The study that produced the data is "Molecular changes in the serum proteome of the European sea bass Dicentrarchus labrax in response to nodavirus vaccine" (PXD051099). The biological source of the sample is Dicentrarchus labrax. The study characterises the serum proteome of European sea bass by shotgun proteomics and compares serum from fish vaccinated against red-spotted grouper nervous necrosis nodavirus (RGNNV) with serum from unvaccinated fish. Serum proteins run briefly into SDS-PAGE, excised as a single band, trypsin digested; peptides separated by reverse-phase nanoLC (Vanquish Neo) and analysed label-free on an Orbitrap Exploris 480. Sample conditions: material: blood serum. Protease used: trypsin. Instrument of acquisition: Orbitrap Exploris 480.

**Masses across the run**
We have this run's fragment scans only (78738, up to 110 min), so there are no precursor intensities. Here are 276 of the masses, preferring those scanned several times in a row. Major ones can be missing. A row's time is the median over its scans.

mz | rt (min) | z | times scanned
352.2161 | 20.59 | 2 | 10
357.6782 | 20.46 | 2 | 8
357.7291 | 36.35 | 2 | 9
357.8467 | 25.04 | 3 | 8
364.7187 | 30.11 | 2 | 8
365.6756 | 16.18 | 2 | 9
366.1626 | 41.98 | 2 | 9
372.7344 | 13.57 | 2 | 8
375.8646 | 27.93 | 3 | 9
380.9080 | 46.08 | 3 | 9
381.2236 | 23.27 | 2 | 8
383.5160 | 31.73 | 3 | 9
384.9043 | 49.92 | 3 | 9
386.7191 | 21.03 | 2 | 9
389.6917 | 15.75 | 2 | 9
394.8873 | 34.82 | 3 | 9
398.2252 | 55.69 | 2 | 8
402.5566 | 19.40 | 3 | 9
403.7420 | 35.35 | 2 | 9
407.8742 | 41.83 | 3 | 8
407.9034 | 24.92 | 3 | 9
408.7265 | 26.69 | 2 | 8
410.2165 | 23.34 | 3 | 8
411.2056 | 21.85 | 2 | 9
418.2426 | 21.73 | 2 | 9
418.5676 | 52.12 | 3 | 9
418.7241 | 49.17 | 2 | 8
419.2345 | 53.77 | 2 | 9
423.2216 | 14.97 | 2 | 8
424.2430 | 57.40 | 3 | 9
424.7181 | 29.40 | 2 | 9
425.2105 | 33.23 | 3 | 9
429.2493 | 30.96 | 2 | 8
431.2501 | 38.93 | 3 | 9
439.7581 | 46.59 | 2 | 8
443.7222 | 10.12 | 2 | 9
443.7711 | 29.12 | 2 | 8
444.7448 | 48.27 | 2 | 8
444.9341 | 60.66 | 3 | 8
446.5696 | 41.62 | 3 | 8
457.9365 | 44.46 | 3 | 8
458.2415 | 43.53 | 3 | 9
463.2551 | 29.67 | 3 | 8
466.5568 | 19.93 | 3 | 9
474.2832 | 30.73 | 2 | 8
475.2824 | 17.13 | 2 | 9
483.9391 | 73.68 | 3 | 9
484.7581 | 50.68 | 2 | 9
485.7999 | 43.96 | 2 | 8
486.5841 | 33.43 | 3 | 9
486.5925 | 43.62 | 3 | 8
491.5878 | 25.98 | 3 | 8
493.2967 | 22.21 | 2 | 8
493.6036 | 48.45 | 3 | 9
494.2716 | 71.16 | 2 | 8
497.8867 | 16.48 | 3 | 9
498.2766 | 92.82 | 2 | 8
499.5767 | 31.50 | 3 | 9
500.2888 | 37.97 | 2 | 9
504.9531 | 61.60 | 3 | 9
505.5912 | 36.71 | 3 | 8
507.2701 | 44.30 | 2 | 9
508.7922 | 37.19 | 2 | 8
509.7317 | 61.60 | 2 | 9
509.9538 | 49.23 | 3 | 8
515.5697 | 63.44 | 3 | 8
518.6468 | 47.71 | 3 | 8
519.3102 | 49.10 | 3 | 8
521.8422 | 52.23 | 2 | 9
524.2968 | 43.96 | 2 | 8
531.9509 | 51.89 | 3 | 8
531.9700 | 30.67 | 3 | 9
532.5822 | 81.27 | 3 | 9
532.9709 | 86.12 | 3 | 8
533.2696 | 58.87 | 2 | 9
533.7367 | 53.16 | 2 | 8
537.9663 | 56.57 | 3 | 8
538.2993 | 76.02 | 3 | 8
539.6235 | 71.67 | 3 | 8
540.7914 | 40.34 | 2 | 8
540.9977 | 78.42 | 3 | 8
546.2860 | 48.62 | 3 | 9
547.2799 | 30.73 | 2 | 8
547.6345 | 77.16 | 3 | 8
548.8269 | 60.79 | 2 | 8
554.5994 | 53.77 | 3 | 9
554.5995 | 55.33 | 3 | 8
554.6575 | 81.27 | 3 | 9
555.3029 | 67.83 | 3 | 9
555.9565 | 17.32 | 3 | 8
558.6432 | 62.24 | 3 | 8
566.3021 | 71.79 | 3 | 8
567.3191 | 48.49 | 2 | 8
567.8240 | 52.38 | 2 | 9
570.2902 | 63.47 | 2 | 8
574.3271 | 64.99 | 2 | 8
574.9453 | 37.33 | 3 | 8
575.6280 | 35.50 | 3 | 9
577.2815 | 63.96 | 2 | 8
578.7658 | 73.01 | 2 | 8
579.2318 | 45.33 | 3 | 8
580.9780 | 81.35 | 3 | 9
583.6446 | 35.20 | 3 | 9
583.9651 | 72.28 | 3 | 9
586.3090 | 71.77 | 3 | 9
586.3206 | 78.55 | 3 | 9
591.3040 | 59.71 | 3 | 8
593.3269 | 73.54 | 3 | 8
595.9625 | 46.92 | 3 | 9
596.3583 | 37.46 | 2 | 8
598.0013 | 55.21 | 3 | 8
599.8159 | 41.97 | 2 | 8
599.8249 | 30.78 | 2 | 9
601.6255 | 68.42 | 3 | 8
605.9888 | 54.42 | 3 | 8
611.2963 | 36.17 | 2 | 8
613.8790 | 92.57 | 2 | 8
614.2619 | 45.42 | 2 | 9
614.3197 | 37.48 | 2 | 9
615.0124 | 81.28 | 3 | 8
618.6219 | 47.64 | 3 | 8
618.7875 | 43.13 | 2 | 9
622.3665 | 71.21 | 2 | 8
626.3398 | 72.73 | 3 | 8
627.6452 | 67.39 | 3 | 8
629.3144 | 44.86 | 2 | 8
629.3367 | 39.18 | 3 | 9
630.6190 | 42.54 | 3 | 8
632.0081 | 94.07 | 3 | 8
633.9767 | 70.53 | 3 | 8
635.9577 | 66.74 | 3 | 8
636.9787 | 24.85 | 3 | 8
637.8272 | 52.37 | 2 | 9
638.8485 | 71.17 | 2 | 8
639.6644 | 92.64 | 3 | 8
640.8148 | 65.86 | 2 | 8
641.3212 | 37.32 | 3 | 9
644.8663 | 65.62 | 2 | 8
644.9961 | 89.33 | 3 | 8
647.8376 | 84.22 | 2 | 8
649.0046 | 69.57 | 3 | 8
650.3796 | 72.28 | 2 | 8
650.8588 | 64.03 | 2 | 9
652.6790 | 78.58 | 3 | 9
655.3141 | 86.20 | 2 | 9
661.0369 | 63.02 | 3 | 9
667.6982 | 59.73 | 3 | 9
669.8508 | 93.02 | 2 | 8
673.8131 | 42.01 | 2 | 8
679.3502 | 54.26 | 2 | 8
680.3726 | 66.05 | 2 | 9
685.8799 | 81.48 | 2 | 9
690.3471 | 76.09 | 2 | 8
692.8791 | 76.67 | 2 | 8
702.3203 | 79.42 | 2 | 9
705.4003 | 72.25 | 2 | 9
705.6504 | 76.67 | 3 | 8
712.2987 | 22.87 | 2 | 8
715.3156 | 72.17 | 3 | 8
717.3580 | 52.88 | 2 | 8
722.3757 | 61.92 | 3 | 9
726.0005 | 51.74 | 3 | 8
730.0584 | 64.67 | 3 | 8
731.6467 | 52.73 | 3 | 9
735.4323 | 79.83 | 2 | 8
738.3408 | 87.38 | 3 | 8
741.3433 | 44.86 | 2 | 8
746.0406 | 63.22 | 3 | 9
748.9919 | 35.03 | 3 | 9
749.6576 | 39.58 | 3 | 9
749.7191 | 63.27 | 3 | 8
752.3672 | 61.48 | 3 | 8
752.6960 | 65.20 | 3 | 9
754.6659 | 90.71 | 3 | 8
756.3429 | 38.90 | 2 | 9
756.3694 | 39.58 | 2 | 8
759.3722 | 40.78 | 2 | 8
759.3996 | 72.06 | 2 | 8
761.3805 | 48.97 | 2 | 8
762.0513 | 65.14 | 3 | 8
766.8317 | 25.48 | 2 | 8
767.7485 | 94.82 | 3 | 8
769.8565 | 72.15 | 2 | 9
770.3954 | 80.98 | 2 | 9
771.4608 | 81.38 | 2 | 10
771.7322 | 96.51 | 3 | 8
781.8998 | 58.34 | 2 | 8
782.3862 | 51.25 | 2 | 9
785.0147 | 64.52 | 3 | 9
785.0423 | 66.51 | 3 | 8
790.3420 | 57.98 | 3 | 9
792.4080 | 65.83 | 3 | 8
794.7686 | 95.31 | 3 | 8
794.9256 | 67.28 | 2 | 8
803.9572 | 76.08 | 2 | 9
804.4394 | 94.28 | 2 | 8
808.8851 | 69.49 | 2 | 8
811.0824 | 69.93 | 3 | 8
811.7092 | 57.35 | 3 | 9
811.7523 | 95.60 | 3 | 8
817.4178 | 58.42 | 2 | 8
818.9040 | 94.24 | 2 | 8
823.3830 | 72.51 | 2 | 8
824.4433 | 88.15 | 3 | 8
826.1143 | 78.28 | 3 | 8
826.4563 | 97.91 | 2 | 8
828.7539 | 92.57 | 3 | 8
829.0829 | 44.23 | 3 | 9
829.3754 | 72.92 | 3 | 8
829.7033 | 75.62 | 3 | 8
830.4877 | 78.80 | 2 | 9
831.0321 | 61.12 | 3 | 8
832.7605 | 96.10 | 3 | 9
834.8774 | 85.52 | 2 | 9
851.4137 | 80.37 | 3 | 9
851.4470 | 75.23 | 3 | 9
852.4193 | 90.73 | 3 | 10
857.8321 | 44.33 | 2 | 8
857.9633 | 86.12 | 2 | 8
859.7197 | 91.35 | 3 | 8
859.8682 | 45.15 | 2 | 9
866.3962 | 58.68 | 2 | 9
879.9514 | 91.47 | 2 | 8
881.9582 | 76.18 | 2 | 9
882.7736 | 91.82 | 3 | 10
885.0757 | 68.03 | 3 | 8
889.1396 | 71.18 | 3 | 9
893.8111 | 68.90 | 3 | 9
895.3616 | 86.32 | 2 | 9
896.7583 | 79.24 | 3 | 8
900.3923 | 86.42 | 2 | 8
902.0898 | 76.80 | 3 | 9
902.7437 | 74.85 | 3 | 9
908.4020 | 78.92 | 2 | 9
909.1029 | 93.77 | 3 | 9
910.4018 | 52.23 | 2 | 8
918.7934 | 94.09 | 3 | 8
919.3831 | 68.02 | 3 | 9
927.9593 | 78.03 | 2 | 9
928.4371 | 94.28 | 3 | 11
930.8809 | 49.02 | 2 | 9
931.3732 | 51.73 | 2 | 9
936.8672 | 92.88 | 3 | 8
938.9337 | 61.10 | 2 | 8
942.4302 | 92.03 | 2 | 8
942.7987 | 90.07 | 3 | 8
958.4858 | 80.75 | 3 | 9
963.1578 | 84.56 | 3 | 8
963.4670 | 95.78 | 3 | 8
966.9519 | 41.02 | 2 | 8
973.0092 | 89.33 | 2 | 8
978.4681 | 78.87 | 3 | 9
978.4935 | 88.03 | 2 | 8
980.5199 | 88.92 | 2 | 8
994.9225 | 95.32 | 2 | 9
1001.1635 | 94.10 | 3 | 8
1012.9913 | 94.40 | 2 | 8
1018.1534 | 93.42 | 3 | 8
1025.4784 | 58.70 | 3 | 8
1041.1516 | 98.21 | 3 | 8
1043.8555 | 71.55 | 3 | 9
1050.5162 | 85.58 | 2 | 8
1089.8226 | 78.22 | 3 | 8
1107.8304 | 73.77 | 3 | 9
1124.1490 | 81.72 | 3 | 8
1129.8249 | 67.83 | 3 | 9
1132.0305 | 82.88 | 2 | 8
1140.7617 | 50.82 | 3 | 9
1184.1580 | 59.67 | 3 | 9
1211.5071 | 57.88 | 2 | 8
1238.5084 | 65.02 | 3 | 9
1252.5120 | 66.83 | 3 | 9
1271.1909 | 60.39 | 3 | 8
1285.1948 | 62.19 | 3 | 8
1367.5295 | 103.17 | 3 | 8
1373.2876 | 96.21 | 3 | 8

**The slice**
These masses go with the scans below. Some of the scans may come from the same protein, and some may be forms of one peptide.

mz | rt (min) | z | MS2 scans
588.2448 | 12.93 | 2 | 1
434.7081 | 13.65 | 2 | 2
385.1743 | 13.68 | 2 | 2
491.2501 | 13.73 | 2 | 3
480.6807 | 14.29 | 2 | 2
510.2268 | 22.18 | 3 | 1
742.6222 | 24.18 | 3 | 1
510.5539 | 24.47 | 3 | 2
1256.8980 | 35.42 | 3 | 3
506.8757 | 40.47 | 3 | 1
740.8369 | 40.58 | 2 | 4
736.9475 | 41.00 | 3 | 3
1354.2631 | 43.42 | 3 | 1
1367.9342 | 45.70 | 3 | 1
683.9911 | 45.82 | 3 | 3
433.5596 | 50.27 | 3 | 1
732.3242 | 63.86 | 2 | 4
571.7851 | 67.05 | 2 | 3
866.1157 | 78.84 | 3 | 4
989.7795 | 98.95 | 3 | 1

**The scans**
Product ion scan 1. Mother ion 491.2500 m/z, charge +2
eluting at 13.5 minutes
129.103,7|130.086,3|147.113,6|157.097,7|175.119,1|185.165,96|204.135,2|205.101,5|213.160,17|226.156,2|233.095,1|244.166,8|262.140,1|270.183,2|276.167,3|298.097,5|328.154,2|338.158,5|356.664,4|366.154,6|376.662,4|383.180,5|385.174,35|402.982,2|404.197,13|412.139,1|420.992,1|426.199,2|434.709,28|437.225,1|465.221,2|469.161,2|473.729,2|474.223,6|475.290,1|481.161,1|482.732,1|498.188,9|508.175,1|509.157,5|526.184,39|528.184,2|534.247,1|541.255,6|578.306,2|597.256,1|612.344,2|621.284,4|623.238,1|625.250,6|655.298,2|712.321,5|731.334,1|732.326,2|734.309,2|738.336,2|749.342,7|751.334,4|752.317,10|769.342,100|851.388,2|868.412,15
Peaks accounted for:
| m/z | ion |
|---|---|
| 147.11 | y1 |
| 244.17 | y2 |
| 404.20 | y3 |
| 541.26 | y4 |
| 655.30 | y5 |
| 328.15 | y5++ |
| 712.32 | y6 |
| 356.66 | y6++ |
| 769.34 | y7 |
| 385.17 | y7++ |
| 868.41 | y8 |
| 434.71 | y8++ |
| 213.16 | b2 |
| 270.18 | b3 |
| 578.31 | b6 |
| 738.34 | b7 |
| 129.10 | y1-H2O |
| 130.09 | y1-NH3 |
| 226.16 | y2-H2O |
| 752.32 | y7-NH3 |
| 376.66 | y7-NH3++ |
| 851.39 | y8-NH3 |
| 426.20 | y8-NH3++ |
| 185.17 | a2 |
| 157.10 | internal-VG |
| 298.10 | internal-HC[Carbamidomethyl] |
| 366.15 | internal-GGNH |
| 412.14 | internal-NHC[Carbamidomethyl] |
| 469.16 | internal-GNHC[Carbamidomethyl] |
Sequence: LVGGNHC[Carbamidomethyl]PK
Probability correct: 99%
Other possibilities: nothing close
From: Coagulation factor VIIi (A0A8P4KKF0)

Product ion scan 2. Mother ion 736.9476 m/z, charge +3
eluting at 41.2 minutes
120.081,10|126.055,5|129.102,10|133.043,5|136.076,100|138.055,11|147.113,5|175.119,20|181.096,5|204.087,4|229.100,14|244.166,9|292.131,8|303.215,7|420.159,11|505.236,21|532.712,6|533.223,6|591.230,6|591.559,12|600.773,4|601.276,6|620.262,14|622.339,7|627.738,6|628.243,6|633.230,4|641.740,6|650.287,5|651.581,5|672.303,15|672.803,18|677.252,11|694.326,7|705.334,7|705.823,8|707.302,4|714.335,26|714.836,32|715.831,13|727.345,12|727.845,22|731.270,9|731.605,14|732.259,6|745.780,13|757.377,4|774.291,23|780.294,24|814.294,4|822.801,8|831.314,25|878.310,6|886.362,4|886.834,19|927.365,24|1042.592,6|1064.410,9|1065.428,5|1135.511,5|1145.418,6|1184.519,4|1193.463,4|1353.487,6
Peaks accounted for:
| m/z | ion |
|---|---|
| 175.12 | y1 |
| 181.10 | y3++ |
| 505.24 | y5 |
| 620.26 | y6 |
| 780.29 | y7 |
| 927.37 | y8 |
| 1064.41 | y9 |
| 532.71 | y9++ |
| 1193.46 | y10 |
| 1353.49 | y11 |
| 677.25 | y11++ |
| 745.78 | y12++ |
| 774.29 | y13++ |
| 831.31 | y14++ |
| 651.58 | y16+++ |
| 420.16 | b3 |
| 1145.42 | b9 |
| 641.74 | b10++ |
| 822.80 | y14-NH3++ |
| 886.83 | y15-NH3++ |
| 633.23 | b10-NH3++ |
| 229.10 | a2 |
| 731.27 | parent-NH3+++ |
| 292.13 | internal-YQ |
| 120.08 | Imm-F |
| 133.04 | Imm-C(cam) |
| 136.08 | Imm-Y |
| 731.61 | parent-NH3+++ isotope |
Sequence: C[Pyro-carbamidomethyl]LYQNGHC[Carbamidomethyl]EHFC[Carbamidomethyl]DGSGER
Probability correct: 70%
Other possibilities: nothing close
From: Coagulation factor VIIi (A0A8P4KKF0), if the peptide is right

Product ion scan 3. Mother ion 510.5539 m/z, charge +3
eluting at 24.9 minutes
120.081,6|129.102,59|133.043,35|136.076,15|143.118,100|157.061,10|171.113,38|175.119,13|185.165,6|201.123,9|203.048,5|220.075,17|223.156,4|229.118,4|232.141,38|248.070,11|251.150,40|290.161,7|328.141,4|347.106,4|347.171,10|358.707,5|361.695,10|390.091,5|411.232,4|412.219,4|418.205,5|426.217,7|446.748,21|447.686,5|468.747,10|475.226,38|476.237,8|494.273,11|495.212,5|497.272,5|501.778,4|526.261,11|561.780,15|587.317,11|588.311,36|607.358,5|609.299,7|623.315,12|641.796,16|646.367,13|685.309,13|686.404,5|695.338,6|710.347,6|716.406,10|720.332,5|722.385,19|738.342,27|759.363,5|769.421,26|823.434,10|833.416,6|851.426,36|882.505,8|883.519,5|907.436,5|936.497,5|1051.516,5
Peaks accounted for:
| m/z | ion |
|---|---|
| 175.12 | y1 |
| 232.14 | y2 |
| 347.17 | y3 |
| 418.21 | y4 |
| 475.23 | y5 |
| 588.31 | y6 |
| 716.41 | y7 |
| 358.71 | y7++ |
| 936.50 | y9 |
| 468.75 | y9++ |
| 1051.52 | y10 |
| 526.26 | y10++ |
| 561.78 | y11++ |
| 641.80 | y12++ |
| 685.31 | y13++ |
| 248.07 | b2 |
| 390.09 | b3-H2O |
| 133.04 | a1 |
| 220.08 | a2 |
| 136.08 | Imm-Y |
Sequence: C[Carbamidomethyl]SC[Carbamidomethyl]ADGYKLGAN[Deamidated]GR
Probability correct: 99%
Other possibilities: nothing close
From: Coagulation factor VIIi (A0A8P4KKF0)

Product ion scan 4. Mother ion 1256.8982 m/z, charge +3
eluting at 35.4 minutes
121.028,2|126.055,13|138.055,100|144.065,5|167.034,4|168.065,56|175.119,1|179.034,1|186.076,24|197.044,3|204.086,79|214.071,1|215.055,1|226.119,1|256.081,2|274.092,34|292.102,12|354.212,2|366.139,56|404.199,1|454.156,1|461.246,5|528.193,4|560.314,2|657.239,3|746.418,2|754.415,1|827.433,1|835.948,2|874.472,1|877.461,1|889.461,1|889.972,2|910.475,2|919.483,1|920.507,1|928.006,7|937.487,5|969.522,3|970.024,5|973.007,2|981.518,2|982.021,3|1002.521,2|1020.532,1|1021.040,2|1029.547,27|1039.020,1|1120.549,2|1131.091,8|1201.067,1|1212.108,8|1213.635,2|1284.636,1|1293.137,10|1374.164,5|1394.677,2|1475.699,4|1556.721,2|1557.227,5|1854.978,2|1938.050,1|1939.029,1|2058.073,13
Peaks accounted for:
| m/z | ion |
|---|---|
| 175.12 | y1 |
| 461.25 | y4 |
| 560.31 | y5 |
| 746.42 | y7 |
| 874.47 | y8 |
| 835.95 | y15++ |
| 754.42 | b7 |
| 827.43 | y15-NH3++ |
| 138.06 | HexNAc fragment |
| 144.07 | HexNAc fragment |
| 168.07 | HexNAc-2H2O |
| 186.08 | HexNAc-H2O |
| 204.09 | HexNAc |
| 274.09 | NeuAc-H2O |
| 292.10 | NeuAc |
| 366.14 | HexHexNAc |
| 528.19 | Hex2HexNAc |
| 657.24 | HexHexNAcNeuAc |
| 928.01 | Y0++ |
| 1029.55 | Y1++ |
| 1131.09 | Y2++ |
| 1212.11 | Y3++ |
| 1293.14 | Y4++ |
| 1374.16 | Y5++ |
| 1854.98 | Y0 |
| 2058.07 | Y1 |
| 226.12 | internal-PQ |
| 354.21 | internal-PQK |
Sequence: LAPQKTDLN[Glycan:HexNAc4Hex5NeuAc1]QSVVGQTR
Probability correct: 90%
Other possibilities: nothing close
From: Coagulation factor VIIi (A0A8P4KKF0)

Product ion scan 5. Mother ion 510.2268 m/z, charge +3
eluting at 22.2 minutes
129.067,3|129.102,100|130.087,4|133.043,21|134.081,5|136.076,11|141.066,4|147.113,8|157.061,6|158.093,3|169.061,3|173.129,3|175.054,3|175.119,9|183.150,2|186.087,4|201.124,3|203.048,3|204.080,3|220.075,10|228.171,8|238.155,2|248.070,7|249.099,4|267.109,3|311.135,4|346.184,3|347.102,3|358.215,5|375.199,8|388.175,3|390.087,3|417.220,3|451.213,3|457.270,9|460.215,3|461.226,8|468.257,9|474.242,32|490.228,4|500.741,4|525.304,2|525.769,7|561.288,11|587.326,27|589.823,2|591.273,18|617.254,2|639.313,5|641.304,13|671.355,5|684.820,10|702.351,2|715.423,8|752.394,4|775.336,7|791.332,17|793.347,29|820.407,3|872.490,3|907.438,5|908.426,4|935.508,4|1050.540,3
Relative to scan 3, the neutral mass is about 0.98 Da lighter. Shared peaks include that scan's b2 and y1. Moved by the same mass: scan 3's y3 to 346.18, y4 to 417.22, y5 to 474.24, y6 to 587.33, y7 to 715.42.
Peaks accounted for:
| m/z | ion |
|---|---|
| 175.12 | y1 |
| 346.18 | y3 |
| 417.22 | y4 |
| 474.24 | y5 |
| 587.33 | y6 |
| 715.42 | y7 |
| 358.22 | y7++ |
| 935.51 | y9 |
| 468.26 | y9++ |
| 1050.54 | y10 |
| 525.77 | y10++ |
| 561.29 | y11++ |
| 641.30 | y12++ |
| 684.82 | y13++ |
| 248.07 | b2 |
| 158.09 | y1-NH3 |
| 390.09 | b3-H2O |
| 133.04 | a1 |
| 220.08 | a2 |
| 347.10 | internal-C[Carbamidomethyl]AD |
| 136.08 | Imm-Y |
Sequence: C[Carbamidomethyl]SC[Carbamidomethyl]ADGYKLGANGR
Probability correct: 99%
Other possibilities: nothing close
From: Coagulation factor VIIi (A0A8P4KKF0)

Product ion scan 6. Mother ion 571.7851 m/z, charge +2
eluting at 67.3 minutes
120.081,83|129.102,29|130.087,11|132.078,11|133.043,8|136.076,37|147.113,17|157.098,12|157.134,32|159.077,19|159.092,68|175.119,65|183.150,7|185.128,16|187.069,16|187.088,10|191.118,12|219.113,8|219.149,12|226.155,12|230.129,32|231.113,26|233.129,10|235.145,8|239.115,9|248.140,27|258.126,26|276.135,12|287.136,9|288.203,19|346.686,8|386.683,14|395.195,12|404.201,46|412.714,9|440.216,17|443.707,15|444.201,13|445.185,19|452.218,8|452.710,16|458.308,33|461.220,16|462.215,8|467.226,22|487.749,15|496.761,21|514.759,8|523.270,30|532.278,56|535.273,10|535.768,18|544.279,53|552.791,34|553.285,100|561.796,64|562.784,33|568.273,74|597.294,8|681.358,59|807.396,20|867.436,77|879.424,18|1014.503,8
Peaks accounted for:
| m/z | ion |
|---|---|
| 175.12 | y1 |
| 467.23 | y3 |
| 568.27 | y4 |
| 681.36 | y5 |
| 867.44 | y6 |
| 1014.50 | y7 |
| 276.14 | b2 |
| 462.22 | b3 |
| 287.14 | y2-NH3 |
| 258.13 | b2-H2O |
| 444.20 | b3-H2O |
| 445.19 | b3-NH3 |
| 248.14 | a2 |
| 562.78 | parent-H2O++ |
| 120.08 | Imm-F |
| 136.08 | Imm-Y |
| 159.09 | Imm-W |
Sequence: QFWLTYER
Probability correct: 99%
Other possibilities: nothing close
From: Coagulation factor VIIi (A0A8P4KKF0)

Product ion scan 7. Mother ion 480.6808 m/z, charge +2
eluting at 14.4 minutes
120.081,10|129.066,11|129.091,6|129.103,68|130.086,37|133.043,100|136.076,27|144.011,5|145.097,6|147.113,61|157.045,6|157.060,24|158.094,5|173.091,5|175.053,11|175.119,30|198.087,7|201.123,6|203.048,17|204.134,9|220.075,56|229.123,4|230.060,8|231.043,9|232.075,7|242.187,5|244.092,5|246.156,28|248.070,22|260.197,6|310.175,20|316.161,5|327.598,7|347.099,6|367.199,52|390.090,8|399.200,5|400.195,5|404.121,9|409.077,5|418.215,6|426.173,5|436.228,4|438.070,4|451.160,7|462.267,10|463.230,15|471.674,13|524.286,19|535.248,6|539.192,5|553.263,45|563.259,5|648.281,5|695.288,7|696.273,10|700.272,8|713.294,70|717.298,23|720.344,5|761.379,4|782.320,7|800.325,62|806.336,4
Against scan 5, this peptide measures about 568.31 Da lighter. Shared peaks include that scan's b2. Shifted by that mass: scan 5's y7 to 147.11 (y1 here), y9 to 367.20 (y3 here).
Peaks accounted for:
| m/z | ion |
|---|---|
| 147.11 | y1 |
| 310.18 | y2 |
| 367.20 | y3 |
| 553.26 | y5 |
| 713.29 | y6 |
| 800.33 | y7 |
| 248.07 | b2 |
| 129.10 | y1-H2O |
| 130.09 | y1-NH3 |
| 535.25 | y5-H2O |
| 695.29 | y6-H2O |
| 696.27 | y6-NH3 |
| 782.32 | y7-H2O |
| 230.06 | b2-H2O |
| 390.09 | b3-H2O |
| 133.04 | a1 |
| 220.08 | a2 |
| 471.67 | parent-H2O++ |
| 232.08 | internal-C[Carbamidomethyl]A |
| 244.09 | internal-ADG |
| 404.12 | internal-C[Carbamidomethyl]ADG |
| 136.08 | Imm-Y |
Sequence: C[Carbamidomethyl]SC[Carbamidomethyl]ADGYK
Probability correct: 99%
Other possibilities: nothing close
From: Coagulation factor VIIi (A0A8P4KKF0)

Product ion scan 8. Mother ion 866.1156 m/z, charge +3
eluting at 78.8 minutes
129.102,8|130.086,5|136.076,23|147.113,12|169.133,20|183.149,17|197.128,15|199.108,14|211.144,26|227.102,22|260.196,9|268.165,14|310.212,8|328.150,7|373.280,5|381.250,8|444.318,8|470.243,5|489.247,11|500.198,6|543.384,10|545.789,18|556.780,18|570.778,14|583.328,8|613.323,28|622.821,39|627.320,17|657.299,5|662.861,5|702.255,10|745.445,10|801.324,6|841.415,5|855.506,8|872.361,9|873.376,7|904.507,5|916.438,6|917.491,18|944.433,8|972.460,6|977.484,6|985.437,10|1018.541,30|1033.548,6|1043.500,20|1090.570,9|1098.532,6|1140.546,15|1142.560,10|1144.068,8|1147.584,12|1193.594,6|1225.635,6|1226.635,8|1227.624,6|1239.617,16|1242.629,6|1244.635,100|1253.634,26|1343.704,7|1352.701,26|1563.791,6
Peaks accounted for:
| m/z | ion |
|---|---|
| 147.11 | y1 |
| 260.20 | y2 |
| 373.28 | y3 |
| 444.32 | y4 |
| 543.38 | y5 |
| 745.45 | y7 |
| 917.49 | y9 |
| 1018.54 | y10 |
| 1147.58 | y11 |
| 1244.64 | y12 |
| 622.82 | y12++ |
| 1343.70 | y13 |
| 1563.79 | y15 |
| 1144.07 | y22++ |
| 1193.59 | y23++ |
| 211.14 | b2 |
| 310.21 | b3 |
| 381.25 | b4 |
| 583.33 | b6 |
| 904.51 | b9 |
| 1033.55 | b10 |
| 1090.57 | b11 |
| 545.79 | b11++ |
| 1253.63 | b12 |
| 627.32 | b12++ |
| 1352.70 | b13 |
| 129.10 | y1-H2O |
| 130.09 | y1-NH3 |
| 1226.64 | y12-H2O |
| 183.15 | a2 |
| 1225.64 | a12 |
| 169.13 | internal-PV-CO |
| 197.13 | internal-PV |
| 199.11 | internal-PE-CO |
| 227.10 | internal-PE |
| 268.17 | internal-PVA |
| 328.15 | internal-PET |
| 470.24 | internal-PVAMA |
| 500.20 | internal-PETGD |
| 136.08 | Imm-Y |
Sequence: IPVAMAIAHEGYVPETGDSDVALLK
Probability correct: 99%
Other possibilities: nothing close
From: Coagulation factor VIIi (A0A8P4KKF0)

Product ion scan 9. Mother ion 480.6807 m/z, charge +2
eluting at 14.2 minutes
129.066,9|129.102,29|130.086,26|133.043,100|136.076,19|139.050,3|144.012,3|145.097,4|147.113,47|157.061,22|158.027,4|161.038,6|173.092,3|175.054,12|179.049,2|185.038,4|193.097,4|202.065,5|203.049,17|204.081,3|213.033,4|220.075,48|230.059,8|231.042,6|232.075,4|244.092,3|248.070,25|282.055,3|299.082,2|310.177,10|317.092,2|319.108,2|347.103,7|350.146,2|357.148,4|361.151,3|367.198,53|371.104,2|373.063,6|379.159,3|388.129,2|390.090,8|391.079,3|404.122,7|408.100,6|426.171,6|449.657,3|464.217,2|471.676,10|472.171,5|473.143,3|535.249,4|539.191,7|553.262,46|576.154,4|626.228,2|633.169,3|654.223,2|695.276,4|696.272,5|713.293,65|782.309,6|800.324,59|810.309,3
The same precursor as scan 7 and at about the same time. Shared peaks include scan 7's b2, y1, y2, y3, y5, y6 and y7.
Peaks accounted for:
| m/z | ion |
|---|---|
| 147.11 | y1 |
| 310.18 | y2 |
| 367.20 | y3 |
| 553.26 | y5 |
| 713.29 | y6 |
| 357.15 | y6++ |
| 800.32 | y7 |
| 248.07 | b2 |
| 408.10 | b3 |
| 129.10 | y1-H2O |
| 130.09 | y1-NH3 |
| 464.22 | y4-H2O |
| 535.25 | y5-H2O |
| 695.28 | y6-H2O |
| 696.27 | y6-NH3 |
| 782.31 | y7-H2O |
| 230.06 | b2-H2O |
| 390.09 | b3-H2O |
| 576.15 | b5-H2O |
| 133.04 | a1 |
| 220.08 | a2 |
| 471.68 | parent-H2O++ |
| 472.17 | parent-NH3++ |
| 204.08 | internal-C[Carbamidomethyl]A-CO |
| 232.08 | internal-C[Carbamidomethyl]A |
| 244.09 | internal-ADG |
| 319.11 | internal-SC[Carbamidomethyl]A |
| 347.10 | internal-C[Carbamidomethyl]AD |
| 404.12 | internal-C[Carbamidomethyl]ADG |
| 136.08 | Imm-Y |
Sequence: C[Carbamidomethyl]SC[Carbamidomethyl]ADGYK
Probability correct: 99%
Other possibilities: nothing close
From: Coagulation factor VIIi (A0A8P4KKF0)

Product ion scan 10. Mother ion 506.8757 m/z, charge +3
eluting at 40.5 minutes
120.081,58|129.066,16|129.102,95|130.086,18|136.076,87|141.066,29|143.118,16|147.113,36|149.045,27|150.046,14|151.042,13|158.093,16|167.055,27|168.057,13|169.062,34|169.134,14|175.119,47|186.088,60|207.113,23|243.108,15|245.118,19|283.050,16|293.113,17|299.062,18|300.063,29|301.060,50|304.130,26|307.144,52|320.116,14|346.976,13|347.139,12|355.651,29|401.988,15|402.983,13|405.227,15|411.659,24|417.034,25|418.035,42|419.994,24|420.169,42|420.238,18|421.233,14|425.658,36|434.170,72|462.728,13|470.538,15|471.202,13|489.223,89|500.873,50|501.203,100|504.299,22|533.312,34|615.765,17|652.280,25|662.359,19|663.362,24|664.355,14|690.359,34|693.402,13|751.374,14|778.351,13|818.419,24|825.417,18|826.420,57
Peaks accounted for:
| m/z | ion |
|---|---|
| 175.12 | y1 |
| 489.22 | y4 |
| 245.12 | y4++ |
| 652.28 | y5 |
| 615.77 | y10++ |
| 158.09 | y1-NH3 |
| 500.87 | parent-H2O+++ |
| 501.20 | parent-NH3+++ |
| 136.08 | Imm-Y |
Sequence: QC[Carbamidomethyl]IAQVEYPC[Carbamidomethyl]GR plus a calcium ion in place of two protons (+37.947 Da), site not determined
Probability correct: 35%
Other possibilities: nothing close
From: Coagulation factor VIIi (A0A8P4KKF0), if the peptide is right

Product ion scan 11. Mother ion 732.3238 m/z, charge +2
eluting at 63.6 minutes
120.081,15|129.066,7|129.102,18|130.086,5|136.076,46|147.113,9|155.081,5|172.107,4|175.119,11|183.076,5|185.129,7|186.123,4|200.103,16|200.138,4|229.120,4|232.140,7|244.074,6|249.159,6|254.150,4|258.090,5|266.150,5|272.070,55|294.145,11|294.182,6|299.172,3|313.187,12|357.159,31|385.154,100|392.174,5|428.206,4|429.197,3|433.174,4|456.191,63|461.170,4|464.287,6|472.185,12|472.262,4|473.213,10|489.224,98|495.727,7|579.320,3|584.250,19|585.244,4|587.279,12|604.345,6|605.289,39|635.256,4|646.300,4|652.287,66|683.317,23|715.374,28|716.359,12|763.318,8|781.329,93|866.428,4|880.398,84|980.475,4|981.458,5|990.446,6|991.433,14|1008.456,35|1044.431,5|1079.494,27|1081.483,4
Peaks accounted for:
| m/z | ion |
|---|---|
| 175.12 | y1 |
| 232.14 | y2 |
| 392.17 | y3 |
| 489.22 | y4 |
| 652.29 | y5 |
| 781.33 | y6 |
| 880.40 | y7 |
| 1008.46 | y8 |
| 1079.49 | y9 |
| 272.07 | b2 |
| 385.15 | b3 |
| 456.19 | b4 |
| 584.25 | b5 |
| 683.32 | b6 |
| 635.26 | y5-NH3 |
| 763.32 | y6-H2O |
| 990.45 | y8-H2O |
| 991.43 | y8-NH3 |
| 495.73 | y8-H2O++ |
| 244.07 | a2 |
| 357.16 | a3 |
| 172.11 | internal-AQ-CO |
| 185.13 | internal-IA |
| 200.10 | internal-AQ |
| 229.12 | internal-VE |
| 258.09 | internal-PC[Carbamidomethyl] |
| 299.17 | internal-AQV |
| 313.19 | internal-IAQ |
| 136.08 | Imm-Y |
Sequence: [Gln->pyro-Glu]-QC[Carbamidomethyl]IAQVEYPC[Carbamidomethyl]GR
Probability correct: 99%
Other possibilities: nothing close
From: Coagulation factor VIIi (A0A8P4KKF0)

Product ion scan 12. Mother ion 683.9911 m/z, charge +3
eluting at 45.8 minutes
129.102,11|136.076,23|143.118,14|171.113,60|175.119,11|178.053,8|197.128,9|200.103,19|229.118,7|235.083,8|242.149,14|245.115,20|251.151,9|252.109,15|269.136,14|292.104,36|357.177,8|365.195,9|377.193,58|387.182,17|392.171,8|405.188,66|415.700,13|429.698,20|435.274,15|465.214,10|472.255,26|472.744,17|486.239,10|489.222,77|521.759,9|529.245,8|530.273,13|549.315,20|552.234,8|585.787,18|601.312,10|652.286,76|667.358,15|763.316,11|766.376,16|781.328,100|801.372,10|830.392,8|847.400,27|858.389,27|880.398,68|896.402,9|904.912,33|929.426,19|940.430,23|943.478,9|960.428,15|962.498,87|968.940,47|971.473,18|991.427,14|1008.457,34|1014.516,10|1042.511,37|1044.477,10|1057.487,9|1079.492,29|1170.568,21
Compared with scan 11, this peptide measures about 586.32 Da heavier. Recurring here: that scan's y1, y3, y4, y5, y6, y7, y8 and y9. Moved by the same mass: that scan's b2 to 858.39 (b8 here), b3 to 971.47 (b9 here), b4 to 1042.51 (b10 here), b5 to 1170.57 (b11 here).
Peaks accounted for:
| m/z | ion |
|---|---|
| 175.12 | y1 |
| 392.17 | y3 |
| 489.22 | y4 |
| 245.12 | y4++ |
| 652.29 | y5 |
| 781.33 | y6 |
| 880.40 | y7 |
| 1008.46 | y8 |
| 1079.49 | y9 |
| 847.40 | y14++ |
| 904.91 | y15++ |
| 940.43 | y16++ |
| 968.94 | y17++ |
| 171.11 | b2 |
| 242.15 | b3 |
| 357.18 | b4 |
| 858.39 | b8 |
| 429.70 | b8++ |
| 971.47 | b9 |
| 486.24 | b9++ |
| 1042.51 | b10 |
| 521.76 | b10++ |
| 1170.57 | b11 |
| 585.79 | b11++ |
| 763.32 | y6-H2O |
| 991.43 | y8-NH3 |
| 896.40 | y15-NH3++ |
| 960.43 | y17-NH3++ |
| 929.43 | b17-H2O++ |
| 143.12 | a2 |
| 830.39 | a8 |
| 943.48 | a9 |
| 1014.52 | a10 |
| 200.10 | internal-AQ |
| 229.12 | internal-VE |
| 136.08 | Imm-Y |
Sequence: LGAN[Deamidated]GRQC[Carbamidomethyl]IAQVEYPC[Carbamidomethyl]GR
Probability correct: 99%
Other possibilities: nothing close
From: Coagulation factor VIIi (A0A8P4KKF0)

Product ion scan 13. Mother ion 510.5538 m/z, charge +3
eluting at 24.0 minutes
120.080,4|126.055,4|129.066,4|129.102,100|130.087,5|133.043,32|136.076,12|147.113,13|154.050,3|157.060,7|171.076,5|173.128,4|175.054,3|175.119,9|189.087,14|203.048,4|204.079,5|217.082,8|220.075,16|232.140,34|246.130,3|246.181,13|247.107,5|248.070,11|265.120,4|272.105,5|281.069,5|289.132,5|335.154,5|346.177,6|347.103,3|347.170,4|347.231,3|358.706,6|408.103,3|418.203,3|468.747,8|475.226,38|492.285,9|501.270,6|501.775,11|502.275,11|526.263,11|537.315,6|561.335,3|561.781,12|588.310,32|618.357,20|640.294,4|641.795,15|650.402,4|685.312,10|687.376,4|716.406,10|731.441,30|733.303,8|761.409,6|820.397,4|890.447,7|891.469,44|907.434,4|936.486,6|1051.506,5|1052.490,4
The same precursor as scan 3. The peaks in common include that scan's y7, y7++, y9, y9++, y10++, y11++, y12++ and y13++.
Peaks accounted for:
| m/z | ion |
|---|---|
| 175.12 | y1 |
| 232.14 | y2 |
| 347.17 | y3 |
| 418.20 | y4 |
| 475.23 | y5 |
| 588.31 | y6 |
| 716.41 | y7 |
| 358.71 | y7++ |
| 936.49 | y9 |
| 468.75 | y9++ |
| 526.26 | y10++ |
| 561.78 | y11++ |
| 641.80 | y12++ |
| 685.31 | y13++ |
| 248.07 | b2 |
| 408.10 | b3 |
| 133.04 | a1 |
| 220.08 | a2 |
| 347.10 | internal-C[Carbamidomethyl]AD |
| 136.08 | Imm-Y |
Sequence: C[Carbamidomethyl]SC[Carbamidomethyl]ADGYKLGAN[Deamidated]GR
Probability correct: 98%
Other possibilities: nothing close
From: Coagulation factor VIIi (A0A8P4KKF0)

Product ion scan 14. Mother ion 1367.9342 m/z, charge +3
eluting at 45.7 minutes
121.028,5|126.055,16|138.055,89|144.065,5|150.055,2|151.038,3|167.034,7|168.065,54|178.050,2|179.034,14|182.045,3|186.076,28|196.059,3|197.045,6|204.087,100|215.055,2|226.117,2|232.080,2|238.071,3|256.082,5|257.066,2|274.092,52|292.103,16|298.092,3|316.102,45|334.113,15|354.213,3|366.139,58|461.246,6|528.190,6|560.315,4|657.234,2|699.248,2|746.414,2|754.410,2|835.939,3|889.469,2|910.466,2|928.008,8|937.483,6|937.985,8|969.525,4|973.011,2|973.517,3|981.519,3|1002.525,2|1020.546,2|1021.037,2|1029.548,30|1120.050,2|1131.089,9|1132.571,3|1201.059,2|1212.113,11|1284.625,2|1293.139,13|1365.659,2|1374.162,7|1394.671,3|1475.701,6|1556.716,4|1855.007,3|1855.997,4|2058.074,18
Peaks accounted for:
| m/z | ion |
|---|---|
| 461.25 | y4 |
| 560.32 | y5 |
| 746.41 | y7 |
| 835.94 | y15++ |
| 754.41 | b7 |
| 138.06 | HexNAc fragment |
| 144.07 | HexNAc fragment |
| 168.07 | HexNAc-2H2O |
| 186.08 | HexNAc-H2O |
| 204.09 | HexNAc |
| 274.09 | NeuAc-H2O |
| 292.10 | NeuAc |
| 366.14 | HexHexNAc |
| 528.19 | Hex2HexNAc |
| 657.23 | HexHexNAcNeuAc |
| 928.01 | Y0++ |
| 1029.55 | Y1++ |
| 1131.09 | Y2++ |
| 1212.11 | Y3++ |
| 1293.14 | Y4++ |
| 1374.16 | Y5++ |
| 1855.01 | Y0 |
| 2058.07 | Y1 |
| 226.12 | internal-PQ |
| 354.21 | internal-PQK |
| 1856.00 | Y0 isotope |
Sequence: LAPQKTDLN[Glycan:HexNAc5Hex4NeuAc2]QSVVGQTR as its M+1 isotope
Probability correct: 90%
Other possibilities: nothing close
From: Coagulation factor VIIi (A0A8P4KKF0)

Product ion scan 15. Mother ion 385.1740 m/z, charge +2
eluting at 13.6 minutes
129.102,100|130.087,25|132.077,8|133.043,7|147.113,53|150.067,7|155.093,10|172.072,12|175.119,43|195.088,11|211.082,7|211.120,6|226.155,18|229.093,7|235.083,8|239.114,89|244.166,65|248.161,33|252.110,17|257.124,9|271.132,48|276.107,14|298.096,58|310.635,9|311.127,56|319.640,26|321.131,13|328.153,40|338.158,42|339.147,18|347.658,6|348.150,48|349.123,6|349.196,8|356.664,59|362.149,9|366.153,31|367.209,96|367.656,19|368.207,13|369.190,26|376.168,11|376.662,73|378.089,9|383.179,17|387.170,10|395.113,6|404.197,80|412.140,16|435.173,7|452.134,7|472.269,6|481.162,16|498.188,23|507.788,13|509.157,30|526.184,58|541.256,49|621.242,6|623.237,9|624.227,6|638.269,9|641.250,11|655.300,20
Against scan 1, this peptide measures about 212.15 Da lighter. The peaks in common include that scan's y1, y2, y3, y4, y5, y5++ and y6++. Shifted by that mass: that scan's b6 to 366.15 (b4 here), b7 to 526.18 (b5 here).
Peaks accounted for:
| m/z | ion |
|---|---|
| 147.11 | y1 |
| 244.17 | y2 |
| 404.20 | y3 |
| 541.26 | y4 |
| 271.13 | y4++ |
| 655.30 | y5 |
| 328.15 | y5++ |
| 356.66 | y6++ |
| 229.09 | b3 |
| 366.15 | b4 |
| 526.18 | b5 |
| 623.24 | b6 |
| 129.10 | y1-H2O |
| 130.09 | y1-NH3 |
| 226.16 | y2-H2O |
| 387.17 | y3-NH3 |
| 638.27 | y5-NH3 |
| 319.64 | y5-NH3++ |
| 348.15 | y6-NH3++ |
| 211.08 | b3-H2O |
| 349.12 | b4-NH3 |
| 509.16 | b5-NH3 |
| 338.16 | a4 |
| 498.19 | a5 |
| 376.17 | parent-H2O++ |
| 376.66 | parent-NH3++ |
| 172.07 | internal-GN |
| 252.11 | internal-NH |
| 298.10 | internal-HC[Carbamidomethyl] |
| 412.14 | internal-NHC[Carbamidomethyl] |
| 133.04 | Imm-C(cam) |
Sequence: GGNHC[Carbamidomethyl]PK
Probability correct: 99%
Other possibilities: nothing close
From: Coagulation factor VIIi (A0A8P4KKF0)

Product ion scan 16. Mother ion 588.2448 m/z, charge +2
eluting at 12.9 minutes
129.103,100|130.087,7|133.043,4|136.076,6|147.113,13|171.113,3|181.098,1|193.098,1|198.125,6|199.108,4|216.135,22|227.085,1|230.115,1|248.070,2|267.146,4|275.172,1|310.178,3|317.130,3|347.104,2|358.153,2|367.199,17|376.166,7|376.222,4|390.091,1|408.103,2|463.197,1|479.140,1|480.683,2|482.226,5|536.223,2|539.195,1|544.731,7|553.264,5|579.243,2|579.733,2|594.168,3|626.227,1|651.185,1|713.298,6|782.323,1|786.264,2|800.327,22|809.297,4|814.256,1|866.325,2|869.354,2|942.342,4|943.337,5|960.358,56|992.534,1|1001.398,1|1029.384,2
Against scan 7, this peptide measures about 215.13 Da heavier. The peaks in common include scan 7's y1, y2, y3, y5, y6 and y7. Shifted by that mass: that scan's b2 to 463.20 (b4 here).
Peaks accounted for:
| m/z | ion |
|---|---|
| 147.11 | y1 |
| 310.18 | y2 |
| 367.20 | y3 |
| 482.23 | y4 |
| 553.26 | y5 |
| 713.30 | y6 |
| 800.33 | y7 |
| 960.36 | y8 |
| 480.68 | y8++ |
| 544.73 | y9++ |
| 216.14 | b2 |
| 376.17 | b3 |
| 463.20 | b4 |
| 809.30 | b7 |
| 1029.38 | b9 |
| 129.10 | y1-H2O |
| 130.09 | y1-NH3 |
| 782.32 | y7-H2O |
| 942.34 | y8-H2O |
| 943.34 | y8-NH3 |
| 536.22 | y9-NH3++ |
| 198.13 | b2-H2O |
| 199.11 | b2-NH3 |
| 358.15 | b3-H2O |
| 579.24 | parent-H2O++ |
| 579.73 | parent-NH3++ |
| 248.07 | internal-C[Carbamidomethyl]S |
| 347.10 | internal-C[Carbamidomethyl]AD |
| 390.09 | internal-C[Carbamidomethyl]SC[Carbamidomethyl]-H2O |
| 408.10 | internal-C[Carbamidomethyl]SC[Carbamidomethyl] |
| 479.14 | internal-C[Carbamidomethyl]SC[Carbamidomethyl]A |
| 133.04 | Imm-C(cam) |
| 136.08 | Imm-Y |
Sequence: SKC[Carbamidomethyl]SC[Carbamidomethyl]ADGYK
Probability correct: 99%
Other possibilities: nothing close
From: Coagulation factor VIIi (A0A8P4KKF0)

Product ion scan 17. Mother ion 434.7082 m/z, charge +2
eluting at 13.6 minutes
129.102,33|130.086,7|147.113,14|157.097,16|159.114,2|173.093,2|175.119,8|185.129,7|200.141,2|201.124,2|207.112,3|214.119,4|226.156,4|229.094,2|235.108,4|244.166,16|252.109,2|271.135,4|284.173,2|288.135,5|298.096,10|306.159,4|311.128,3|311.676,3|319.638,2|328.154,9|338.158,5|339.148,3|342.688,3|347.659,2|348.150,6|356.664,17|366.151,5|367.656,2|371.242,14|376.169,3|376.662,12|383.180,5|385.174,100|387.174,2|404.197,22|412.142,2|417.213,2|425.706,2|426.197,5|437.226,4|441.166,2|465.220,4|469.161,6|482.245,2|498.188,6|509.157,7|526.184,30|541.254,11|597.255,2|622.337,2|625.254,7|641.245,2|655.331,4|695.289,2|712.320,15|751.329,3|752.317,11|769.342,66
Against scan 15, the neutral mass is about 99.07 Da heavier. Shared peaks include scan 15's y1, y2, y3, y4, y4++, y5++ and y6++. Shifted by that mass: scan 15's b4 to 465.22 (b5 here), b5 to 625.25 (b6 here).
Peaks accounted for:
| m/z | ion |
|---|---|
| 147.11 | y1 |
| 244.17 | y2 |
| 404.20 | y3 |
| 541.25 | y4 |
| 271.14 | y4++ |
| 328.15 | y5++ |
| 712.32 | y6 |
| 356.66 | y6++ |
| 769.34 | y7 |
| 385.17 | y7++ |
| 157.10 | b2 |
| 214.12 | b3 |
| 465.22 | b5 |
| 625.25 | b6 |
| 130.09 | y1-NH3 |
| 226.16 | y2-H2O |
| 387.17 | y3-NH3 |
| 319.64 | y5-NH3++ |
| 695.29 | y6-NH3 |
| 348.15 | y6-NH3++ |
| 752.32 | y7-NH3 |
| 376.66 | y7-NH3++ |
| 129.10 | a2 |
| 437.23 | a5 |
| 597.26 | a6 |
| 425.71 | parent-H2O++ |
| 426.20 | parent-NH3++ |
| 229.09 | internal-GGN |
| 252.11 | internal-NH |
| 298.10 | internal-HC[Carbamidomethyl] |
| 366.15 | internal-GGNH |
| 412.14 | internal-NHC[Carbamidomethyl] |
| 469.16 | internal-GNHC[Carbamidomethyl] |
Sequence: VGGNHC[Carbamidomethyl]PK
Probability correct: 99%
Other possibilities: nothing close
From: Coagulation factor VIIi (A0A8P4KKF0)

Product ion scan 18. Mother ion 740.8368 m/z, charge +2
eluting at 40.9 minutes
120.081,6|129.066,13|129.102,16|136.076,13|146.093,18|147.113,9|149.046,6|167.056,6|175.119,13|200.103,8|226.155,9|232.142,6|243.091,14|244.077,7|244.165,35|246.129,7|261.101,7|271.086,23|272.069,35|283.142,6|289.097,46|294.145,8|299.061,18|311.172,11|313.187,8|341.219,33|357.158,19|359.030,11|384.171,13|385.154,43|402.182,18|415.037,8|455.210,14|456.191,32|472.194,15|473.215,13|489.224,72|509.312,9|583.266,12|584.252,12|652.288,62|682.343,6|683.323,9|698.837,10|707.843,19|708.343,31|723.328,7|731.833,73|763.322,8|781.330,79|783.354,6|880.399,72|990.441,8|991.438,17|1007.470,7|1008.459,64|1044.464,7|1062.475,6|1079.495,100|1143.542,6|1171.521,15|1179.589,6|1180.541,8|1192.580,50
Against scan 11, the neutral mass is about 17.03 Da heavier. The peaks in common include that scan's y1, y2, y4, y5, y6, y7, y8 and y9. Moved by the same mass: scan 11's b2 to 289.10, b3 to 402.18, b4 to 473.22.
Peaks accounted for:
| m/z | ion |
|---|---|
| 175.12 | y1 |
| 232.14 | y2 |
| 489.22 | y4 |
| 652.29 | y5 |
| 781.33 | y6 |
| 880.40 | y7 |
| 1008.46 | y8 |
| 1079.50 | y9 |
| 1192.58 | y10 |
| 289.10 | b2 |
| 402.18 | b3 |
| 473.22 | b4 |
| 472.19 | y4-NH3 |
| 763.32 | y6-H2O |
| 990.44 | y8-H2O |
| 991.44 | y8-NH3 |
| 1062.48 | y9-NH3 |
| 271.09 | b2-H2O |
| 272.07 | b2-NH3 |
| 384.17 | b3-H2O |
| 385.15 | b3-NH3 |
| 455.21 | b4-H2O |
| 456.19 | b4-NH3 |
| 583.27 | b5-H2O |
| 584.25 | b5-NH3 |
| 683.32 | b6-NH3 |
| 261.10 | a2 |
| 731.83 | parent-H2O++ |
| 200.10 | internal-AQ |
| 313.19 | internal-IAQ |
| 136.08 | Imm-Y |
Sequence: QC[Carbamidomethyl]IAQVEYPC[Carbamidomethyl]GR
Probability correct: 99%
Other possibilities: nothing close
From: Coagulation factor VIIi (A0A8P4KKF0)

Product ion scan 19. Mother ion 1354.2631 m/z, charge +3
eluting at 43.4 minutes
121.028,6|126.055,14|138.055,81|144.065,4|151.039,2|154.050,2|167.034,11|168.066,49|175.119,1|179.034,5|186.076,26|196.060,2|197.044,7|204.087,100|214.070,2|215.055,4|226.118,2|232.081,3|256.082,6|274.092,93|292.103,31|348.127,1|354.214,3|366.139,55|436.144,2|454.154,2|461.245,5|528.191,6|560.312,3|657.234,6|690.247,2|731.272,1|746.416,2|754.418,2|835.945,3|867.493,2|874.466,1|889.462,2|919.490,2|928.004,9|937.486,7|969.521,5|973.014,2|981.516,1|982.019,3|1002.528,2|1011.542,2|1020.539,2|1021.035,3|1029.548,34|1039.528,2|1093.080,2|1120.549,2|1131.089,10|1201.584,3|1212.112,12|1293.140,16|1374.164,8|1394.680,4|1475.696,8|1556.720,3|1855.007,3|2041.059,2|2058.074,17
Peaks accounted for:
| m/z | ion |
|---|---|
| 175.12 | y1 |
| 461.25 | y4 |
| 560.31 | y5 |
| 746.42 | y7 |
| 874.47 | y8 |
| 835.95 | y15++ |
| 754.42 | b7 |
| 867.49 | b8 |
| 138.06 | HexNAc fragment |
| 144.07 | HexNAc fragment |
| 168.07 | HexNAc-2H2O |
| 186.08 | HexNAc-H2O |
| 204.09 | HexNAc |
| 274.09 | NeuAc-H2O |
| 292.10 | NeuAc |
| 366.14 | HexHexNAc |
| 528.19 | Hex2HexNAc |
| 657.23 | HexHexNAcNeuAc |
| 928.00 | Y0++ |
| 1029.55 | Y1++ |
| 1131.09 | Y2++ |
| 1212.11 | Y3++ |
| 1293.14 | Y4++ |
| 1374.16 | Y5++ |
| 1855.01 | Y0 |
| 2058.07 | Y1 |
| 226.12 | internal-PQ |
| 354.21 | internal-PQK |
Sequence: LAPQKTDLN[Glycan:HexNAc4Hex5NeuAc2]QSVVGQTR as its M+1 isotope
Probability correct: 90%
Other possibilities: nothing close
From: Coagulation factor VIIi (A0A8P4KKF0)

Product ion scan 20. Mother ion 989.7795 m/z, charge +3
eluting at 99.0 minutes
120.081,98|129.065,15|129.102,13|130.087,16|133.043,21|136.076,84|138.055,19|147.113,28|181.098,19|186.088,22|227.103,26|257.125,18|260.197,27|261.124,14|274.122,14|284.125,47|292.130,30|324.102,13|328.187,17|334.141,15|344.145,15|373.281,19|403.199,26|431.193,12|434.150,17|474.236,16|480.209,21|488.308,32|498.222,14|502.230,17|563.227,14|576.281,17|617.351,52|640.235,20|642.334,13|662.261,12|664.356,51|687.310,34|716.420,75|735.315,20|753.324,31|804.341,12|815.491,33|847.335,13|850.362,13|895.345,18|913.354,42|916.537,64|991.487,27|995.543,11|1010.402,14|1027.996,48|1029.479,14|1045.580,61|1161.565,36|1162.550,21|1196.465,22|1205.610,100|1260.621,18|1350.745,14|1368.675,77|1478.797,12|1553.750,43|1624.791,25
Peaks accounted for:
| m/z | ion |
|---|---|
| 147.11 | y1 |
| 260.20 | y2 |
| 373.28 | y3 |
| 488.31 | y4 |
| 617.35 | y5 |
| 716.42 | y6 |
| 815.49 | y7 |
| 916.54 | y8 |
| 1045.58 | y9 |
| 1205.61 | y10 |
| 1368.68 | y11 |
| 1553.75 | y13 |
| 1624.79 | y14 |
| 1028.00 | y18++ |
| 480.21 | b4 |
| 640.24 | b5 |
| 753.32 | b6 |
| 913.35 | b7 |
| 1010.40 | b8 |
| 1196.47 | b10 |
| 129.10 | y1-H2O |
| 130.09 | y1-NH3 |
| 334.14 | b3-H2O |
| 735.32 | b6-H2O |
| 895.35 | b7-H2O |
| 129.07 | internal-AG |
| 186.09 | internal-GQ |
| 227.10 | internal-PE |
| 257.13 | internal-AGQ |
| 274.12 | internal-C[Carbamidomethyl]L |
| 284.13 | internal-PEG |
| 292.13 | internal-YQ |
| 324.10 | internal-YC[Carbamidomethyl] |
| 328.19 | internal-VVE |
| 344.15 | internal-VED |
| 431.19 | internal-PEGF |
| 434.15 | internal-C[Carbamidomethyl]LC[Carbamidomethyl] |
| 502.23 | internal-PEGFA |
| 120.08 | Imm-F |
| 133.04 | Imm-C(cam) |
| 136.08 | Imm-Y |
Sequence: TSYQC[Carbamidomethyl]LC[Carbamidomethyl]PEGFAGQYC[Carbamidomethyl]ETVVEDLLK
Probability correct: 99%
Other possibilities: nothing close
From: Coagulation factor VIIi (A0A8P4KKF0)

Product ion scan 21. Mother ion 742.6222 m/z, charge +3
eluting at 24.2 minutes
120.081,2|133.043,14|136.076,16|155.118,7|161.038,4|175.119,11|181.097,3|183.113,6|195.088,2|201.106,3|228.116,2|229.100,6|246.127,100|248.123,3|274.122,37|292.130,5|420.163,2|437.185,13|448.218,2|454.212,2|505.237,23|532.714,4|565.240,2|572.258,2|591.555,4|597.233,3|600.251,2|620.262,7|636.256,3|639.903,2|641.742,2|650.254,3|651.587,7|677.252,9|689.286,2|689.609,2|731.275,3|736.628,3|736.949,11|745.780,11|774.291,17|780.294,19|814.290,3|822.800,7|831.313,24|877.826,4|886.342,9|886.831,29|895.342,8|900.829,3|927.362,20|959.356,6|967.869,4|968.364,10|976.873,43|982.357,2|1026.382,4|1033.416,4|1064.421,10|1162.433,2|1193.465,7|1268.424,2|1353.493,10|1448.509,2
Peaks accounted for:
| m/z | ion |
|---|---|
| 175.12 | y1 |
| 181.10 | y3++ |
| 448.22 | y4 |
| 505.24 | y5 |
| 620.26 | y6 |
| 780.29 | y7 |
| 927.36 | y8 |
| 1064.42 | y9 |
| 532.71 | y9++ |
| 1193.47 | y10 |
| 597.23 | y10++ |
| 1353.49 | y11 |
| 677.25 | y11++ |
| 745.78 | y12++ |
| 774.29 | y13++ |
| 831.31 | y14++ |
| 895.34 | y15++ |
| 976.87 | y16++ |
| 651.59 | y16+++ |
| 274.12 | b2 |
| 437.19 | b3 |
| 565.24 | b4 |
| 1162.43 | b9 |
| 650.25 | b10++ |
| 1026.38 | b17++ |
| 822.80 | y14-NH3++ |
| 886.34 | y15-H2O++ |
| 886.83 | y15-NH3++ |
| 967.87 | y16-H2O++ |
| 968.36 | y16-NH3++ |
| 641.74 | b10-NH3++ |
| 133.04 | a1 |
| 246.13 | a2 |
| 736.95 | parent-NH3+++ |
| 195.09 | internal-GH |
| 292.13 | internal-YQ |
| 120.08 | Imm-F |
| 136.08 | Imm-Y |
Sequence: C[Carbamidomethyl]LYQNGHC[Carbamidomethyl]EHFC[Carbamidomethyl]DGSGER
Probability correct: 99%
Other possibilities: nothing close
From: Coagulation factor VIIi (A0A8P4KKF0)

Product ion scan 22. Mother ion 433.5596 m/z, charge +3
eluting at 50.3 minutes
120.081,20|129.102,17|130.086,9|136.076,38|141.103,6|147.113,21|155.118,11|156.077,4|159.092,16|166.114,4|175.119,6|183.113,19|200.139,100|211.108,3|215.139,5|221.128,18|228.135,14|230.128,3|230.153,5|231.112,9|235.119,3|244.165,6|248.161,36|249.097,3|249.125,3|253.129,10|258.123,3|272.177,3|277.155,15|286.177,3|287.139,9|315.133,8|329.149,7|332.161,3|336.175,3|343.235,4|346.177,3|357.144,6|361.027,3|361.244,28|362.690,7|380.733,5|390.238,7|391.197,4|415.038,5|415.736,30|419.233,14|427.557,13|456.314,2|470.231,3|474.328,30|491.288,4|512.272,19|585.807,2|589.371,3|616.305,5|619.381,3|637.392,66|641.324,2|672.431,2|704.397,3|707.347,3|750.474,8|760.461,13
Peaks accounted for:
| m/z | ion |
|---|---|
| 175.12 | y1 |
| 166.11 | y2++ |
| 362.69 | y5++ |
| 419.23 | y6++ |
| 512.27 | y7++ |
| 585.81 | y8++ |
| 707.35 | y5-NH3 |
| 258.12 | b2-H2O |
| 427.56 | parent-H2O+++ |
| 120.08 | Imm-F |
| 136.08 | Imm-Y |
| 159.09 | Imm-W |
Sequence: QFWLTYERR
Probability correct: 99%
Other possibilities: nothing close
From: Coagulation factor VIIi (A0A8P4KKF0)

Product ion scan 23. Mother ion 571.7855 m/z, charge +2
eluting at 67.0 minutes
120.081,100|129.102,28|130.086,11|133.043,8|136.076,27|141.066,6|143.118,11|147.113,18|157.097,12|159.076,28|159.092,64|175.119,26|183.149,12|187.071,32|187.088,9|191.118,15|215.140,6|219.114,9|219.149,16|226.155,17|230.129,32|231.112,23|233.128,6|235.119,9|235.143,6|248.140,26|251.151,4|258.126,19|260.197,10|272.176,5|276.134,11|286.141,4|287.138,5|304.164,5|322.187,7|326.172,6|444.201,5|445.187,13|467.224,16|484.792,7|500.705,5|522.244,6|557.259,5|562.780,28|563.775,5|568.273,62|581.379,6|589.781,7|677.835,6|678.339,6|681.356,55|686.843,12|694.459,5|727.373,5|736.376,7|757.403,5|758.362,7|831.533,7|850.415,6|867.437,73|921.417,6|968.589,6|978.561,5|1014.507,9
The same precursor as scan 6 and at about the same time. Recurring here: that scan's b2, y1, y3, y4, y5, y6 and y7.
Peaks accounted for:
| m/z | ion |
|---|---|
| 175.12 | y1 |
| 304.16 | y2 |
| 467.22 | y3 |
| 568.27 | y4 |
| 681.36 | y5 |
| 867.44 | y6 |
| 1014.51 | y7 |
| 276.13 | b2 |
| 287.14 | y2-NH3 |
| 850.42 | y6-NH3 |
| 258.13 | b2-H2O |
| 444.20 | b3-H2O |
| 445.19 | b3-NH3 |
| 248.14 | a2 |
| 562.78 | parent-H2O++ |
| 215.14 | internal-LT |
| 120.08 | Imm-F |
| 136.08 | Imm-Y |
| 159.09 | Imm-W |
Sequence: QFWLTYER
Probability correct: 99%
Other possibilities: nothing close
From: Coagulation factor VIIi (A0A8P4KKF0)

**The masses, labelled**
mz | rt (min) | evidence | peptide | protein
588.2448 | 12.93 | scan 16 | SKC[Carbamidomethyl]SC[Carbamidomethyl]ADGYK | Coagulation factor VIIi (A0A8P4KKF0)
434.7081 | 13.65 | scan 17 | VGGNHC[Carbamidomethyl]PK | Coagulation factor VIIi (A0A8P4KKF0)
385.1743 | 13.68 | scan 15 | GGNHC[Carbamidomethyl]PK | Coagulation factor VIIi (A0A8P4KKF0)
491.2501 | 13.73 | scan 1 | LVGGNHC[Carbamidomethyl]PK | Coagulation factor VIIi (A0A8P4KKF0)
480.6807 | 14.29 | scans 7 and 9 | C[Carbamidomethyl]SC[Carbamidomethyl]ADGYK | Coagulation factor VIIi (A0A8P4KKF0)
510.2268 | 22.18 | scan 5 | C[Carbamidomethyl]SC[Carbamidomethyl]ADGYKLGANGR | Coagulation factor VIIi (A0A8P4KKF0)
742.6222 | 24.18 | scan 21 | C[Carbamidomethyl]LYQNGHC[Carbamidomethyl]EHFC[Carbamidomethyl]DGSGER | Coagulation factor VIIi (A0A8P4KKF0)
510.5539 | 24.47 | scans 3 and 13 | C[Carbamidomethyl]SC[Carbamidomethyl]ADGYKLGAN[Deamidated]GR | Coagulation factor VIIi (A0A8P4KKF0)
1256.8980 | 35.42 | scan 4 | LAPQKTDLN[Glycan:HexNAc4Hex5NeuAc1]QSVVGQTR | Coagulation factor VIIi (A0A8P4KKF0)
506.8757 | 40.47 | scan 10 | QC[Carbamidomethyl]IAQVEYPC[Carbamidomethyl]GR + a calcium ion in place of two protons (+37.947 Da) (site open) (only a guess) | Coagulation factor VIIi (A0A8P4KKF0), if the peptide is right
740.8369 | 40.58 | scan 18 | QC[Carbamidomethyl]IAQVEYPC[Carbamidomethyl]GR | Coagulation factor VIIi (A0A8P4KKF0)
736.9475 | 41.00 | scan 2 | C[Pyro-carbamidomethyl]LYQNGHC[Carbamidomethyl]EHFC[Carbamidomethyl]DGSGER (uncertain) | Coagulation factor VIIi (A0A8P4KKF0), if the peptide is right
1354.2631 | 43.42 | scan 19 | LAPQKTDLN[Glycan:HexNAc4Hex5NeuAc2]QSVVGQTR as its M+1 isotope | Coagulation factor VIIi (A0A8P4KKF0)
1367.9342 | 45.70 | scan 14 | LAPQKTDLN[Glycan:HexNAc5Hex4NeuAc2]QSVVGQTR as its M+1 isotope | Coagulation factor VIIi (A0A8P4KKF0)
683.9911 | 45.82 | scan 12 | LGAN[Deamidated]GRQC[Carbamidomethyl]IAQVEYPC[Carbamidomethyl]GR | Coagulation factor VIIi (A0A8P4KKF0)
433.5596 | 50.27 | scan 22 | QFWLTYERR | Coagulation factor VIIi (A0A8P4KKF0)
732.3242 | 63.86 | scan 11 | [Gln->pyro-Glu]-QC[Carbamidomethyl]IAQVEYPC[Carbamidomethyl]GR | Coagulation factor VIIi (A0A8P4KKF0)
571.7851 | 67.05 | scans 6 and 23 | QFWLTYER | Coagulation factor VIIi (A0A8P4KKF0)
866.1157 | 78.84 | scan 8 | IPVAMAIAHEGYVPETGDSDVALLK | Coagulation factor VIIi (A0A8P4KKF0)
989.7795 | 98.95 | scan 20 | TSYQC[Carbamidomethyl]LC[Carbamidomethyl]PEGFAGQYC[Carbamidomethyl]ETVVEDLLK | Coagulation factor VIIi (A0A8P4KKF0)

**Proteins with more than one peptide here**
- Scans 1, 3, 4, 5, 6, 7, 8, 9, 11, 12, 13, 14, 15, 16, 17, 18, 19, 20, 21, 22 and 23: 14 peptides of Coagulation factor VIIi (A0A8P4KKF0). These scans cover residues 78-86, 105-201 and 262-286 of its 460 residues. Scans 2 and 10 may belong here too.